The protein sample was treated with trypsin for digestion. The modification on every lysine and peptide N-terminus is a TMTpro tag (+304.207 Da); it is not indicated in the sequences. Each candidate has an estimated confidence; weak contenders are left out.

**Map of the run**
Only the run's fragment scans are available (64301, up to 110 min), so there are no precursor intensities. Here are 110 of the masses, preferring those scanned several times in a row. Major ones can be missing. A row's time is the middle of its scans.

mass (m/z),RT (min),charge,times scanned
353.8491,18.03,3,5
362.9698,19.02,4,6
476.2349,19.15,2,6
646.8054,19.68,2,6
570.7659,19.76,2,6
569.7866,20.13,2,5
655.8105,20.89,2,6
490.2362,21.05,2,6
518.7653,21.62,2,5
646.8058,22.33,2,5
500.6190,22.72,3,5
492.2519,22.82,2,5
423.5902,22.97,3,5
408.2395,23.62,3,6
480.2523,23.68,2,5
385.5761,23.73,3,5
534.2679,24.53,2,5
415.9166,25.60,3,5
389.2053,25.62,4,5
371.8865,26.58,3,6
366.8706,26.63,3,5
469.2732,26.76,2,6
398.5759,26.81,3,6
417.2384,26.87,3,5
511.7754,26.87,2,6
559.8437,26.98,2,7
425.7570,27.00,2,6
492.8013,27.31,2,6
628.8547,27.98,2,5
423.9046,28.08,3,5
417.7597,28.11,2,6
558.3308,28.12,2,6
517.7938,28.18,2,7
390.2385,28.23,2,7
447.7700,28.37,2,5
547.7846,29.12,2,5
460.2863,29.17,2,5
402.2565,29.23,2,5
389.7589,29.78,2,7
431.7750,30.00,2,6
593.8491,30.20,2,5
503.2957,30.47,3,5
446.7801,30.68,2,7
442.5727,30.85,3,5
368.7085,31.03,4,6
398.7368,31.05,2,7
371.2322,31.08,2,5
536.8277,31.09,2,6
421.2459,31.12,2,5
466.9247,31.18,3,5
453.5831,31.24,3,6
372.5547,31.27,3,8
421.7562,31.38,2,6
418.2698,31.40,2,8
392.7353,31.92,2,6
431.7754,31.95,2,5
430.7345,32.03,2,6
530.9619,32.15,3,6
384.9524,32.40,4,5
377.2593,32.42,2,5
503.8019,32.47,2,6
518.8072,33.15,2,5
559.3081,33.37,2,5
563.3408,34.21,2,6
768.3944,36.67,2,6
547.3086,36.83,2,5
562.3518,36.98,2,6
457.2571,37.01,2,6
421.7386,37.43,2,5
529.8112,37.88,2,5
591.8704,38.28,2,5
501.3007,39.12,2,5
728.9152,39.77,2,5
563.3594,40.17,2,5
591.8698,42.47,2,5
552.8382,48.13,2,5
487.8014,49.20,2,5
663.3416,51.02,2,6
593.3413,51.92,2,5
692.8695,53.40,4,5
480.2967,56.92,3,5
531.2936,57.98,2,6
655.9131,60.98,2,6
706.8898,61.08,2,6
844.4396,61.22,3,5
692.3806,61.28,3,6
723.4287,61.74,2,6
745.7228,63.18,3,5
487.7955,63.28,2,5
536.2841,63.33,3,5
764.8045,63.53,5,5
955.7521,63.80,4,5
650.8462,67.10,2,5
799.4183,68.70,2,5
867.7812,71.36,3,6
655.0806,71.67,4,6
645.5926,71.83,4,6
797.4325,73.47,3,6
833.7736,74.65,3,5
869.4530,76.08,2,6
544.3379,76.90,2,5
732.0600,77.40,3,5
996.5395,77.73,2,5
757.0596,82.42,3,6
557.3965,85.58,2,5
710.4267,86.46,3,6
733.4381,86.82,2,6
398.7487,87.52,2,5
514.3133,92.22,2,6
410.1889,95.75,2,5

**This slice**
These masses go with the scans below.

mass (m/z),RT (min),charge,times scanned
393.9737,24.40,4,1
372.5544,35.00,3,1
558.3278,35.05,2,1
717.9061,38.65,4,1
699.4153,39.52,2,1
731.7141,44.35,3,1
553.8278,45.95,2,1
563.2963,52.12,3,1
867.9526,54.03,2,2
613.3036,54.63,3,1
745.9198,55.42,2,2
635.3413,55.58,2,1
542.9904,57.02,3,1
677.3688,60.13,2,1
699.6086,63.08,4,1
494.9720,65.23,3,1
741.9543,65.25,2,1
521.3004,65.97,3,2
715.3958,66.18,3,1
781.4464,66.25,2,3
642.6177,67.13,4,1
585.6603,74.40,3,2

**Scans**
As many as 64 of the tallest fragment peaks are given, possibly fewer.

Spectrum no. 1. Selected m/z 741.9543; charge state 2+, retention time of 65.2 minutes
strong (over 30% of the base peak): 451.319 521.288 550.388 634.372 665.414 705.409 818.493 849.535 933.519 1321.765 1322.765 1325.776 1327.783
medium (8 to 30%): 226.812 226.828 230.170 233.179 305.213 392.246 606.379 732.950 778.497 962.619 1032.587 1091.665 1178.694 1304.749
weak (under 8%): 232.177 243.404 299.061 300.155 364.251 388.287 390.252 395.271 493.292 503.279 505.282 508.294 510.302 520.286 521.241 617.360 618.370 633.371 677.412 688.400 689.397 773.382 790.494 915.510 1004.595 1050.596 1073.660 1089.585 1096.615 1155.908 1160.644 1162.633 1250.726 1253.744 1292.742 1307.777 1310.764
Possible peptides:
1) SEIALDVK	confident
Fragment annotation: y_1 (451.319), y_2 (550.388), y_3 (665.414), y_4 (778.497), y_5 (849.535), y_6 (962.619), y_7 (1091.665), b_1 (392.246), b_2 (521.288), b_3 (634.372), b_4 (705.409), b_5 (818.493), b_6 (933.519), b_7 (1032.587), y_7-H2O (1073.660), b_2-H2O (503.279), b_6-H2O (915.510), a_1 (364.251), a_2 (493.292), a_3 (606.379), a_4 (677.412), a_5 (790.494), a_7 (1004.595), prec-H2O 2+ (732.950), int ALD (300.155), cleaved tag (305.213)

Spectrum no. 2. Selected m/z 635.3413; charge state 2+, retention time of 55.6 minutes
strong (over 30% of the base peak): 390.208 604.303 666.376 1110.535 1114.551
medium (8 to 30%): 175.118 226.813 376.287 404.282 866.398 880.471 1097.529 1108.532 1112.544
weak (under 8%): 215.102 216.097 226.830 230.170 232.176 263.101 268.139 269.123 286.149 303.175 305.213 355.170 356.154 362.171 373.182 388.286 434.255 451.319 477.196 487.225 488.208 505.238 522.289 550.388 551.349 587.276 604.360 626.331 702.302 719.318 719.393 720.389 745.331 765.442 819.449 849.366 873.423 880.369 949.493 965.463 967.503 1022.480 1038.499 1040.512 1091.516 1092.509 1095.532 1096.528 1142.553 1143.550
Possible peptides:
1) VFDVDSQR	confident
Fragment annotation: y_1 (175.118), y_2 (303.175), y_3 (390.208), y_4 (505.238), y_5 (604.303), y_7 (866.398), b_1 (404.282), b_2 (551.349), b_3 (666.376), b_4 (765.442), b_5 (880.471), b_6 (967.503), y_2-NH3 (286.149), y_3-NH3 (373.182), y_4-H2O (487.225), y_4-NH3 (488.208), y_5-NH3 (587.276), y_6-NH3 (702.302), y_7-NH3 (849.366), b_6-H2O (949.493), a_1 (376.287), prec-H2O 2+ (626.331), int DV (215.102), int SQ (216.097), int FD (263.101), int FDV (362.171), int FDVD (477.196), cleaved tag (305.213)

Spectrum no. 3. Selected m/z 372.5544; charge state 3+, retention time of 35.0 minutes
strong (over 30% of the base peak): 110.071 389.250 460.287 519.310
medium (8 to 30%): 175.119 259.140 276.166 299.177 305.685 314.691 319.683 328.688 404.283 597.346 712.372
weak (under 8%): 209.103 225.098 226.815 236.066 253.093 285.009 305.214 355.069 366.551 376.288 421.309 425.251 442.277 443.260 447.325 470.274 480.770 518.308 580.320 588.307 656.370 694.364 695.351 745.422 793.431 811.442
Possible peptides:
1) VDHALTR	confident
Fragment annotation: y_1 (175.119), y_2 (276.166), y_3 (389.250), y_4 (460.287), y_5 (597.346), y_5 2+ (299.177), y_6 (712.372), b_1 (404.283), b_2 (519.310), b_3 (656.370), b_3 2+ (328.688), y_2-NH3 (259.140), y_4-H2O (442.277), y_4-NH3 (443.260), y_5-NH3 (580.320), y_6-H2O (694.364), y_6-NH3 (695.351), b_3-H2O 2+ (319.683), a_1 (376.288), prec-H2O 3+ (366.551), int HA (209.103), int DH-CO (225.098), int DH (253.093), immonium H (110.071), cleaved tag (305.214)

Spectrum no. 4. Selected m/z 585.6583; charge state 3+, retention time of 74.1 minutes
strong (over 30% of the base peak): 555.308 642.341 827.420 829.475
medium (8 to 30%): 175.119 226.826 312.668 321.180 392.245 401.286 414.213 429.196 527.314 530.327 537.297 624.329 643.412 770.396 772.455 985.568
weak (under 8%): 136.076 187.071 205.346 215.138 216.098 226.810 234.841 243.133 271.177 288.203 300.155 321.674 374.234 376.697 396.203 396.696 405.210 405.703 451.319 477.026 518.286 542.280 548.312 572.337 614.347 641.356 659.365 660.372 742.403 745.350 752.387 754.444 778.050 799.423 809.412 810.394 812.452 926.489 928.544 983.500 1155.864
Possible peptides:
1) SYSQGVGELEILR	confident
Fragment annotation: y_1 (175.119), y_2 (288.203), y_3 (401.286), y_4 (530.327), y_5 (643.412), y_6 (772.455), y_7 (829.475), y_8 (928.544), y_9 (985.568), b_1 (392.245), b_2 (555.308), b_3 (642.341), b_4 (770.396), b_5 (827.420), b_6 (926.489), y_2-NH3 (271.177), y_6-H2O (754.444), y_7-NH3 (812.452), y_10-H2O 2+ (548.312), b_2-H2O (537.297), b_3-H2O (624.329), b_4-H2O (752.387), b_5-H2O (809.412), b_5-NH3 (810.394), a_2 (527.314), a_3 (614.347), a_4 (742.403), a_5 (799.423), int GE (187.071), int EL-CO (215.138), int SQ (216.098), int EL (243.133), int GEL (300.155), int GELE (429.196), immonium Y (136.076)

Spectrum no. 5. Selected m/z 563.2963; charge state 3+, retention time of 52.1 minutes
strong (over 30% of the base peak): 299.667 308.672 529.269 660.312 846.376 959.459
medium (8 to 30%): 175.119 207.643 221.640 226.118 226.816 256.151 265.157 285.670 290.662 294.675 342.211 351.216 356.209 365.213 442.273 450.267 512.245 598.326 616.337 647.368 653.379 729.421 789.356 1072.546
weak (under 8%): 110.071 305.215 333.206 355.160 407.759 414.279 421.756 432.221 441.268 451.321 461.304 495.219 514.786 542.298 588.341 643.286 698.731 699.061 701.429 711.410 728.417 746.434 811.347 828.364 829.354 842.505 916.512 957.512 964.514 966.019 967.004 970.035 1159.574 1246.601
Possible peptides:
1) HSSLLGEMPQER	confident
Fragment annotation: y_1 (175.119), y_3 (432.221), y_4 (529.269), y_5 (660.312), y_6 (789.356), y_7 (846.376), y_8 (959.459), y_9 (1072.546), y_10 (1159.574), y_11 (1246.601), b_1 (442.273), b_1 2+ (221.640), b_2 2+ (265.157), b_3 (616.337), b_3 2+ (308.672), b_4 (729.421), b_4 2+ (365.213), b_5 (842.505), b_5 2+ (421.756), b_6 2+ (450.267), b_7 2+ (514.786), y_4-NH3 (512.245), y_5-NH3 (643.286), y_7-H2O (828.364), y_7-NH3 (829.354), b_2-H2O 2+ (256.151), b_3-H2O (598.326), b_3-H2O 2+ (299.667), b_4-H2O (711.410), b_4-H2O 2+ (356.209), a_1 (414.279), a_3 (588.341), a_4 (701.429), int PQ (226.118), int PQE (355.160), immonium H (110.071), cleaved tag (305.215)

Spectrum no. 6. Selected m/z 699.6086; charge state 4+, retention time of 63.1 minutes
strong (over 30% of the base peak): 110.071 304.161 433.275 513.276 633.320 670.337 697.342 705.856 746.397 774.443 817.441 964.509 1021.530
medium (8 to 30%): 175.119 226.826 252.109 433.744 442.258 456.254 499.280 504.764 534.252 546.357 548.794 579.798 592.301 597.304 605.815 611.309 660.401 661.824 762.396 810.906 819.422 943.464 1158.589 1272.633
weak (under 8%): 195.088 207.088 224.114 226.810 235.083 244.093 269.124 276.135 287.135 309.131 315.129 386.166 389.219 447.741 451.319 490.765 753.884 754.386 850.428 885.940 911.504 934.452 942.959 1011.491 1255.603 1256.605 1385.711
Possible peptides:
1) QINNHNANEAINHGFALVTEER	confident
Fragment annotation: y_1 (175.119), y_2 (304.161), y_4 (534.252), y_5 (633.320), y_6 (746.397), y_7 (817.441), y_8 (964.509), y_9 (1021.530), y_10 (1158.589), y_10 2+ (579.798), y_11 (1272.633), y_12 (1385.711), y_15 2+ (850.428), y_16 2+ (885.940), y_17 2+ (942.959), y_18 2+ (1011.491), b_1 (433.275), b_2 (546.357), b_3 (660.401), b_4 (774.443), b_5 (911.504), b_5 2+ (456.254), b_6 2+ (513.276), b_7 2+ (548.794), b_8 2+ (605.815), b_9 2+ (670.337), b_10 2+ (705.856), b_11 2+ (762.396), b_12 2+ (819.422), b_13 3+ (592.301), b_14 3+ (611.309), y_2-NH3 (287.135), y_11-NH3 (1255.603), y_17-NH3 2+ (934.452), b_5-NH3 2+ (447.741), b_6-NH3 2+ (504.764), b_8-NH3 2+ (597.304), b_9-NH3 2+ (661.824), b_10-NH3 2+ (697.342), b_11-NH3 2+ (753.884), b_12-NH3 2+ (810.906), int HG (195.088), int NH-CO (224.114), int NE (244.093), int NH (252.109), int GFA (276.135), int NHG (309.131), int ANE (315.129), int ANEA (386.166), int GFAL (389.219), immonium H (110.071), b_11-NH3 2+ 13C (754.386), y_17 2+ 13C (943.464), y_11-NH3 13C (1256.605)

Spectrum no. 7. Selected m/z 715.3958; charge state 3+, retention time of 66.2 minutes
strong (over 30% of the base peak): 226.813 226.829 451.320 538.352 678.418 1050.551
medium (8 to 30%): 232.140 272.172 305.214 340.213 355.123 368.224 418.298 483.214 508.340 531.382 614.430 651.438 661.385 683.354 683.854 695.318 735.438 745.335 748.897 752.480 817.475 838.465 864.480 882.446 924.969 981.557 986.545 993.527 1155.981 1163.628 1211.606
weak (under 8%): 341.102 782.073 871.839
Possible peptides:
1) IIM[+15.9949]GEEGIDGGTISK	confident
Fragment annotation: y_1 (451.320), y_2 (538.352), y_3 (651.438), y_4 (752.480), y_7 (981.557), b_1 (418.298), b_2 (531.382), b_3 (678.418), b_4 (735.438), b_5 (864.480), b_6 (993.527), b_7 (1050.551), b_8 (1163.628), b_7-CH4SO (986.545), cleaved tag (305.214)

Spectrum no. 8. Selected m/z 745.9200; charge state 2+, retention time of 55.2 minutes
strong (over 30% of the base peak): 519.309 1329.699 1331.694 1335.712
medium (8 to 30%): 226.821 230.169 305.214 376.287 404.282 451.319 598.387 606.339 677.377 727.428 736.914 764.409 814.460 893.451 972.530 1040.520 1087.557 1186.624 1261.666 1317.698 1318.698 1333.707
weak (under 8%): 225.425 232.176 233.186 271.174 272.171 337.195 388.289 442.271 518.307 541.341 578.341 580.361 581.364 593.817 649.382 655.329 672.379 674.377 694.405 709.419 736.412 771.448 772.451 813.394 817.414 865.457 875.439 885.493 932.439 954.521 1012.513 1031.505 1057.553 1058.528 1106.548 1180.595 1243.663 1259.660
Possible peptides:
1) VDSASEFK	confident
Fragment annotation: y_1 (451.319), y_2 (598.387), y_3 (727.428), y_4 (814.460), y_5 (885.493), y_6 (972.530), y_7 (1087.557), b_1 (404.282), b_2 (519.309), b_3 (606.339), b_4 (677.377), b_5 (764.409), b_6 (893.451), b_7 (1040.520), y_2-NH3 (581.364), y_3-H2O (709.419), y_6-H2O (954.521), b_6-H2O (875.439), a_1 (376.287), a_3 (578.341), a_4 (649.382), a_5 (736.412), a_6 (865.457), prec-H2O 2+ (736.914), cleaved tag (305.214)

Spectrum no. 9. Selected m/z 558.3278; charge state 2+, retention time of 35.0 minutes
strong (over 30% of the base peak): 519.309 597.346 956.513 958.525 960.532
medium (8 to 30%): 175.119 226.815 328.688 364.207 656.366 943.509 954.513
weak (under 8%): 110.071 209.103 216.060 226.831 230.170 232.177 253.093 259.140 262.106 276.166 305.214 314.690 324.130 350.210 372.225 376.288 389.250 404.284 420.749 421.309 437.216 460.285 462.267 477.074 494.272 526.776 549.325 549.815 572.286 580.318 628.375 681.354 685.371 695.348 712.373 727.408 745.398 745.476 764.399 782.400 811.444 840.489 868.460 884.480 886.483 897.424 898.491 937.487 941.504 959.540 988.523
The same neutral mass as scan 3, at another charge and at about the same time. Shared peaks include scan 3's b_2, b_3, y_1, y_2, y_3, y_4, y_5 and y_6.
Possible peptides:
1) VDHALTR	confident
Fragment annotation: y_1 (175.119), y_2 (276.166), y_3 (389.250), y_4 (460.285), y_5 (597.346), y_6 (712.373), b_1 (404.284), b_2 (519.309), b_3 (656.366), b_4 (727.408), b_4 2+ (364.207), b_5 (840.489), b_5 2+ (420.749), y_2-NH3 (259.140), y_3-NH3 (372.225), y_5-NH3 (580.318), y_6-NH3 (695.348), b_6-H2O 2+ (462.267), a_1 (376.288), a_3 (628.375), prec-H2O 2+ (549.325), prec-NH3 2+ (549.815), int HA (209.103), int DH (253.093), int DHA (324.130), int DHAL (437.216), immonium H (110.071), cleaved tag (305.214)

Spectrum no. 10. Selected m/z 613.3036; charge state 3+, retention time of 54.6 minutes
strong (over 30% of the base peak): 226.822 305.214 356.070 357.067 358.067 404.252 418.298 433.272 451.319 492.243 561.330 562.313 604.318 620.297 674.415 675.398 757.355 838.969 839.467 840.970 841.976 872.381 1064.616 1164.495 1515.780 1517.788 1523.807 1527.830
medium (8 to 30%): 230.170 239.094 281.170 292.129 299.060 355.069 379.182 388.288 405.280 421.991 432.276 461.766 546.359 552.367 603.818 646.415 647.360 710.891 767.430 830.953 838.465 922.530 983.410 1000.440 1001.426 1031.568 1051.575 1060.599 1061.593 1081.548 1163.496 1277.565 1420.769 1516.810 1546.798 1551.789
Possible peptides:
1) QQLYQ[+0.9840]DHQWMR	tentative
2) QQ[+0.9840]LYQDHQWMR	doubtful
Fragment annotation, taking the likeliest candidate: y_3 (492.243), y_4 (620.297), y_5 (757.355), y_5 2+ (379.182), y_6 (872.381), y_7 (1001.426), y_8 (1164.495), y_9 (1277.565), b_1 (433.272), b_2 (561.330), b_3 (674.415), b_6 (1081.548), y_7-H2O (983.410), a_1 (405.280), a_3 (646.415), cleaved tag (305.214)

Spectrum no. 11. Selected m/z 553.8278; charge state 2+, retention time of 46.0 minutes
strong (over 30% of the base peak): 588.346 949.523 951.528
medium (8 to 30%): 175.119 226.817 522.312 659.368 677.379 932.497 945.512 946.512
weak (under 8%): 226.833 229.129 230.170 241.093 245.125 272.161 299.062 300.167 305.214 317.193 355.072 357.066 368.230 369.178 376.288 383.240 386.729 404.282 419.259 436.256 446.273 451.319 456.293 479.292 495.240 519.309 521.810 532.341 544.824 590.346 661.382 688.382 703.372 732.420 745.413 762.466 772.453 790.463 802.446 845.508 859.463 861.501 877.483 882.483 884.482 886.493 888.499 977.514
Possible peptides:
1) VDASLAAR	confident
Fragment annotation: y_1 (175.119), y_3 (317.193), y_6 (588.346), y_7 (703.372), b_1 (404.282), b_2 (519.309), b_3 (590.346), b_4 (677.379), b_5 (790.463), b_6 (861.501), y_2-NH3 (229.129), y_3-NH3 (300.167), b_4-H2O (659.368), b_5-H2O (772.453), a_1 (376.288), a_5 (762.466), prec-H2O 2+ (544.824), int ASL (272.161), cleaved tag (305.214)

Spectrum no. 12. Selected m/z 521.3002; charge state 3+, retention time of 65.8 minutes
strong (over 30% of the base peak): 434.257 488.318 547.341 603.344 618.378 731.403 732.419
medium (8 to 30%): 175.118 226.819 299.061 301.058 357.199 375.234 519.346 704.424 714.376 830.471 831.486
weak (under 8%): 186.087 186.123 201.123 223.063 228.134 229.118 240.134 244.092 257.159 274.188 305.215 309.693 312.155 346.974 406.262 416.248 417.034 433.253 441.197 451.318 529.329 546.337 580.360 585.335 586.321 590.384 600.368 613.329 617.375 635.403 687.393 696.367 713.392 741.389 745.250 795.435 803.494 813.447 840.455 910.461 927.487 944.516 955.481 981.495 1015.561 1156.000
Possible peptides:
1) ELANVQDLTVR	confident
Fragment annotation: y_1 (175.118), y_2 (274.188), y_3 (375.234), y_4 (488.318), y_5 (603.344), y_6 (731.403), y_7 (830.471), y_8 (944.516), b_1 (434.257), b_2 (547.341), b_3 (618.378), b_4 (732.419), b_5 (831.486), y_2-NH3 (257.159), y_5-H2O (585.335), y_5-NH3 (586.321), y_6-H2O (713.392), y_6-NH3 (714.376), y_6-H2O 2+ (357.199), y_7-NH3 (813.447), y_8-NH3 (927.487), b_2-H2O (529.329), b_3-H2O (600.368), a_1 (406.262), a_2 (519.346), a_3 (590.384), a_4 (704.424), a_5 (803.494), int AN (186.087), int TV (201.123), int VQ (228.134), int DL (229.118), int QD (244.092), cleaved tag (305.215)

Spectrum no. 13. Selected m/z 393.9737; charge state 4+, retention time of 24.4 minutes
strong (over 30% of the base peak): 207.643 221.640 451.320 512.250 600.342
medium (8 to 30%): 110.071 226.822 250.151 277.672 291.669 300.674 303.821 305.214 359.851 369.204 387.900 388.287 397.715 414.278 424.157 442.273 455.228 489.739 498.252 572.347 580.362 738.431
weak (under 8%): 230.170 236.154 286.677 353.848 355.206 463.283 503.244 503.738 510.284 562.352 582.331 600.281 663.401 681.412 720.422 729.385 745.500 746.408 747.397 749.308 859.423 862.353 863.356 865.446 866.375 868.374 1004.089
Possible peptides:
1) GTHHGDNVK	confident
Fragment annotation: y_1 (451.320), b_2 (463.283), b_3 (600.342), b_3 2+ (300.674), b_4 2+ (369.204), b_5 2+ (397.715), b_6 2+ (455.228), b_6 3+ (303.821), b_7 2+ (512.250), b_3-H2O (582.331), b_3-H2O 2+ (291.669), b_7-H2O 2+ (503.244), b_7-NH3 2+ (503.738), a_3 (572.347), int HGDN (424.157), immonium H (110.071), cleaved tag (305.214)

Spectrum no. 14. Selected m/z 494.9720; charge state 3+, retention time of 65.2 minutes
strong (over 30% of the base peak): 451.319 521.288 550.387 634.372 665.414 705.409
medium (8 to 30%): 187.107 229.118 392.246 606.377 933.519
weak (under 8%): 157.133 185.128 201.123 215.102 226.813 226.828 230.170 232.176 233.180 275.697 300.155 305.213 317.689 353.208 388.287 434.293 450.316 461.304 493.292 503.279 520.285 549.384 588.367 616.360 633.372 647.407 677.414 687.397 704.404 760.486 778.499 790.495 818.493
Same neutral mass as scan 1, at another charge and at about the same time. The peaks in common include scan 1's b_3, b_4, b_5, b_6, y_1, y_2, y_3 and y_4.
Possible peptides:
1) SEIALDVK	confident
Fragment annotation: y_1 (451.319), y_2 (550.387), y_2 2+ (275.697), y_3 (665.414), y_4 (778.499), b_1 (392.246), b_2 (521.288), b_3 (634.372), b_4 (705.409), b_5 (818.493), b_6 (933.519), y_1-NH3 (434.293), y_3-H2O (647.407), y_4-H2O (760.486), b_2-H2O (503.279), b_3-H2O (616.360), b_4-H2O (687.397), a_2 (493.292), a_3 (606.377), a_4 (677.414), a_5 (790.495), int IA-CO (157.133), int IA (185.128), int DV-CO (187.107), int LD-CO (201.123), int DV (215.102), int LD (229.118), int ALD (300.155), cleaved tag (305.213)

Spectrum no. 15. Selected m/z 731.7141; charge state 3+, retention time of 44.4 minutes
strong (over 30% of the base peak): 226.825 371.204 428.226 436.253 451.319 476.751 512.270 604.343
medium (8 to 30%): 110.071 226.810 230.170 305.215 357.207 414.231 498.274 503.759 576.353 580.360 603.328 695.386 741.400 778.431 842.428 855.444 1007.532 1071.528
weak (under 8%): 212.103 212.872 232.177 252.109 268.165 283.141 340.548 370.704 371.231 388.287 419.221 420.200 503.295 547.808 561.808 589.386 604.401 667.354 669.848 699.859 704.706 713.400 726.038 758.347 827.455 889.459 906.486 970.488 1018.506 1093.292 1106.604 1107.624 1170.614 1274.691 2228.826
Possible peptides:
1) MPAHNPAVTQM[+15.9949]DEK	confident
Fragment annotation: y_1 (451.319), y_2 (580.360), y_3 (695.386), y_4 (842.428), y_5 (970.488), y_6 (1071.528), y_9 2+ (669.848), b_1 (436.253), b_3 (604.343), b_4 (741.400), b_4 2+ (371.204), b_5 (855.444), b_5 2+ (428.226), b_6 2+ (476.751), b_7 2+ (512.270), b_8 2+ (561.808), y_5-CH4SO (906.486), y_6-CH4SO (1007.532), y_7-CH4SO (1106.604), y_9-CH4SO (1274.691), b_5-H2O 2+ (419.221), b_7-NH3 2+ (503.759), b_9-H2O 2+ (603.328), b_10-H2O 2+ (667.354), a_3 (576.353), prec-NH3 3+ (726.038), int NP (212.103), int HN (252.109), int PAV (268.165), int NPA (283.141), int PAHN (420.200), immonium H (110.071), cleaved tag (305.215)

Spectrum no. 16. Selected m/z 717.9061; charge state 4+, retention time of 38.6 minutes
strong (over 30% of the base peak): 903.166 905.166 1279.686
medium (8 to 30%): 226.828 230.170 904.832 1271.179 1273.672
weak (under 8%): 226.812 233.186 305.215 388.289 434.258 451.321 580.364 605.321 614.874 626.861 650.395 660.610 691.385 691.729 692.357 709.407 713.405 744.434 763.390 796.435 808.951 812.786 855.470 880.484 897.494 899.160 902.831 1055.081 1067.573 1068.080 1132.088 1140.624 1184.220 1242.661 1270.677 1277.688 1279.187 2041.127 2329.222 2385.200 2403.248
Possible peptides:
1) EGNSAGKETSAKSEEK	fairly confident
Fragment annotation: y_1 (451.321), y_2 (580.364), y_3 (709.407), y_4 (796.435), y_5 2+ (614.874), y_6 2+ (650.395), y_8 2+ (744.434), y_9 2+ (808.951), b_1 (434.258), b_3 (605.321), b_4 (692.357), b_5 (763.390), b_7 2+ (626.861), b_8 2+ (691.385), b_12 3+ (691.729), prec-H2O 4+ (713.405), cleaved tag (305.215)

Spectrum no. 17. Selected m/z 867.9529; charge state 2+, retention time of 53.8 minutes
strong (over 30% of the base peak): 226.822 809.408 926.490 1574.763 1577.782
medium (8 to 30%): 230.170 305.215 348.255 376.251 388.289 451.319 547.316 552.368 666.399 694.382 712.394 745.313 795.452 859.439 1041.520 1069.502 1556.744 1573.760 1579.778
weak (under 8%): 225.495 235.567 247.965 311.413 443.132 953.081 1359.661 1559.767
Possible peptides:
1) AGNFN[+0.9840]MENTK	confident
Fragment annotation: y_1 (451.319), y_2 (552.368), y_3 (666.399), y_4 (795.452), y_5 (926.490), y_6 (1041.520), y_9 (1359.661), b_1 (376.251), b_3 (547.316), b_4 (694.382), b_5 (809.408), b_7 (1069.502), a_1 (348.255), prec-NH3 2+ (859.439), cleaved tag (305.215)

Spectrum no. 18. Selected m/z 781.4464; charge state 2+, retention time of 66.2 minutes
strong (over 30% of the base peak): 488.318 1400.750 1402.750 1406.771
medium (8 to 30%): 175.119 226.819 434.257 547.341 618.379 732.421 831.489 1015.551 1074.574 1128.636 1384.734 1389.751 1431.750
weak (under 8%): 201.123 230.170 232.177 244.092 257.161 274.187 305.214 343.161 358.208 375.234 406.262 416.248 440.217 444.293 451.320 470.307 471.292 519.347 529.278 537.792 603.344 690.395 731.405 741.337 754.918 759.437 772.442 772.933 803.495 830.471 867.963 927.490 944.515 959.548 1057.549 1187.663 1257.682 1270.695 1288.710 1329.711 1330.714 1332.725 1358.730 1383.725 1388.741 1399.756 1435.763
The same neutral mass as scan 12, in a different charge state and at about the same time. Recurring here: that scan's y_1, y_2, y_3, y_4, y_5, y_6, y_7 and y_8.
Possible peptides:
1) ELANVQDLTVR	confident
Fragment annotation: y_1 (175.119), y_2 (274.187), y_3 (375.234), y_4 (488.318), y_5 (603.344), y_6 (731.405), y_7 (830.471), y_8 (944.515), y_9 (1015.551), y_10 (1128.636), b_1 (434.257), b_2 (547.341), b_3 (618.379), b_4 (732.421), b_5 (831.489), b_6 (959.548), b_7 (1074.574), b_8 (1187.663), b_9 (1288.710), y_2-NH3 (257.161), y_3-NH3 (358.208), y_4-H2O (470.307), y_4-NH3 (471.292), y_8-NH3 (927.490), b_7-NH3 (1057.549), b_9-H2O (1270.695), a_1 (406.262), a_2 (519.347), a_5 (803.495), prec-H2O 2+ (772.442), prec-NH3 2+ (772.933), int TV (201.123), int QD (244.092), int VQD (343.161), cleaved tag (305.214)

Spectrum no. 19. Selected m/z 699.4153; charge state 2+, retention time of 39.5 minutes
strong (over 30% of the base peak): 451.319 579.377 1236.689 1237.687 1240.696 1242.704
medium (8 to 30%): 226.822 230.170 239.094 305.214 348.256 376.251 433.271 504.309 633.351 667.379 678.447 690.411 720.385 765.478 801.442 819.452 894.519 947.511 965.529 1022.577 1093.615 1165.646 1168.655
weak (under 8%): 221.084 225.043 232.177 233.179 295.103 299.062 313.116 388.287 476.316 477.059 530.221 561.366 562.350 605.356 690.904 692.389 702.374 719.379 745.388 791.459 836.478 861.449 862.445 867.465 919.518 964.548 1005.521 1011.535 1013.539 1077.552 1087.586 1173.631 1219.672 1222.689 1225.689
Possible peptides:
1) AGAESVQK	confident
Fragment annotation: y_1 (451.319), y_2 (579.377), y_3 (678.447), y_4 (765.478), y_5 (894.519), y_7 (1022.577), b_1 (376.251), b_2 (433.271), b_3 (504.309), b_4 (633.351), b_5 (720.385), b_6 (819.452), b_7 (947.511), y_2-H2O (561.366), y_2-NH3 (562.350), b_5-H2O (702.374), b_6-H2O (801.442), a_1 (348.256), a_3 (476.316), a_4 (605.356), a_5 (692.389), a_6 (791.459), a_7 (919.518), prec-H2O 2+ (690.411), prec-NH3 2+ (690.904), cleaved tag (305.214)

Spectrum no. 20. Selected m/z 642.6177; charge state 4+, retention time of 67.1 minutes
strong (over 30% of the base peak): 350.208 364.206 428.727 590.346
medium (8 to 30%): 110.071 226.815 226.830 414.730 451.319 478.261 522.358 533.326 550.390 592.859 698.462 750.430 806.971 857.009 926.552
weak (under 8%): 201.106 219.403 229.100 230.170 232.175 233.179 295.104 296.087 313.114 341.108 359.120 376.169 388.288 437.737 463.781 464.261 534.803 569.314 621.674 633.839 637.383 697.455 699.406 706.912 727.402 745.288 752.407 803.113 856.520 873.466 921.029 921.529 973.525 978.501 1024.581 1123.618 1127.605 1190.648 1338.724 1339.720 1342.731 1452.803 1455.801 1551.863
Possible peptides:
1) LDGHEVLSEVKDDAK	confident
Fragment annotation: y_1 (451.319), y_2 (522.358), y_3 (637.383), y_4 (752.407), y_5 2+ (592.859), y_7 2+ (706.912), y_8 2+ (750.430), y_9 2+ (806.971), y_11 2+ (921.029), b_2 (533.326), b_3 (590.346), b_4 (727.402), b_4 2+ (364.206), b_5 2+ (428.727), b_6 2+ (478.261), b_7 2+ (534.803), b_8-H2O 2+ (569.314), b_9-H2O 2+ (633.839), a_4 (699.406), immonium H (110.071), y_11 2+ 13C (921.529)

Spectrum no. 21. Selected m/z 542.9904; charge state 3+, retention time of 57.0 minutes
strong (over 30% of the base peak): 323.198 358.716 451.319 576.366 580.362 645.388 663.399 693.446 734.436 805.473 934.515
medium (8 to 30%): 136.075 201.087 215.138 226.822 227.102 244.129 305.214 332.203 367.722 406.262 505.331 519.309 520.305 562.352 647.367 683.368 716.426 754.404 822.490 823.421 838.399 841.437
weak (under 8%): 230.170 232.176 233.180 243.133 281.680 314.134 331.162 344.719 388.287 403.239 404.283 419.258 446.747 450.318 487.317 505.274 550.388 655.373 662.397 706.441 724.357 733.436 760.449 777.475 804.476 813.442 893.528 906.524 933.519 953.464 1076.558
Possible peptides:
1) TVASAAELEK	confident
Fragment annotation: y_1 (451.319), y_2 (580.362), y_3 (693.446), y_4 (822.490), y_5 (893.528), b_1 (406.262), b_2 (505.331), b_3 (576.366), b_4 (663.399), b_5 (734.436), b_6 (805.473), b_7 (934.515), y_2-H2O (562.352), y_2-H2O 2+ (281.680), y_4-H2O (804.476), y_4-NH3 2+ (403.239), b_2-H2O (487.317), b_4-H2O (645.388), b_5-H2O (716.426), a_5 (706.441), a_6 (777.475), a_7 (906.524), int AE (201.087), int EL-CO (215.138), int EL (243.133), cleaved tag (305.214)

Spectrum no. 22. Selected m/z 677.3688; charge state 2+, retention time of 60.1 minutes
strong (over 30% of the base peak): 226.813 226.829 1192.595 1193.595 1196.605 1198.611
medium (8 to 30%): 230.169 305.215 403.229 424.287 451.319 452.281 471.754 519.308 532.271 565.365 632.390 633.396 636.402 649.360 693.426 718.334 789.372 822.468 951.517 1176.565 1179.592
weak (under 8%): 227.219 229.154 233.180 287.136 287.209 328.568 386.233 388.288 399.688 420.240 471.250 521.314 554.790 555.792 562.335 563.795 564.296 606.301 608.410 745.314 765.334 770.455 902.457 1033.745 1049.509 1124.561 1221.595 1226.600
Possible peptides:
1) FLAGEQ[+0.9840]VER	confident
Fragment annotation: y_3 (403.229), y_4 (532.271), y_6 (718.334), y_7 (789.372), y_8 (902.457), b_1 (452.281), b_2 (565.365), b_3 (636.402), b_4 (693.426), b_5 (822.468), b_6 (951.517), y_2-NH3 (287.136), a_1 (424.287), a_3 (608.410), cleaved tag (305.215)

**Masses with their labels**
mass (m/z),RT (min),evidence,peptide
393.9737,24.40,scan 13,GTHHGDNVK
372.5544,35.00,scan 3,VDHALTR
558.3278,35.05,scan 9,VDHALTR
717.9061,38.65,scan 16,EGNSAGKETSAKSEEK
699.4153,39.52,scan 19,AGAESVQK
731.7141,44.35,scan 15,MPAHNPAVTQM[+15.9949]DEK
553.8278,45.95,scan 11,VDASLAAR
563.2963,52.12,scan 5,HSSLLGEMPQER
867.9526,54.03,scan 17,AGNFN[+0.9840]MENTK
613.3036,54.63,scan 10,QQLYQ[+0.9840]DHQWMR (only a guess)
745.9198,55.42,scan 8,VDSASEFK
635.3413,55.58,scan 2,VFDVDSQR
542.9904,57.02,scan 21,TVASAAELEK
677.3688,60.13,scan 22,FLAGEQ[+0.9840]VER
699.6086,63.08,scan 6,QINNHNANEAINHGFALVTEER
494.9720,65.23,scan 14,SEIALDVK
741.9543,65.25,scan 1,SEIALDVK
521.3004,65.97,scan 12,ELANVQDLTVR
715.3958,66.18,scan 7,IIM[+15.9949]GEEGIDGGTISK
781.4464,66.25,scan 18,ELANVQDLTVR
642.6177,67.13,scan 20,LDGHEVLSEVKDDAK
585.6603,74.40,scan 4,SYSQGVGELEILR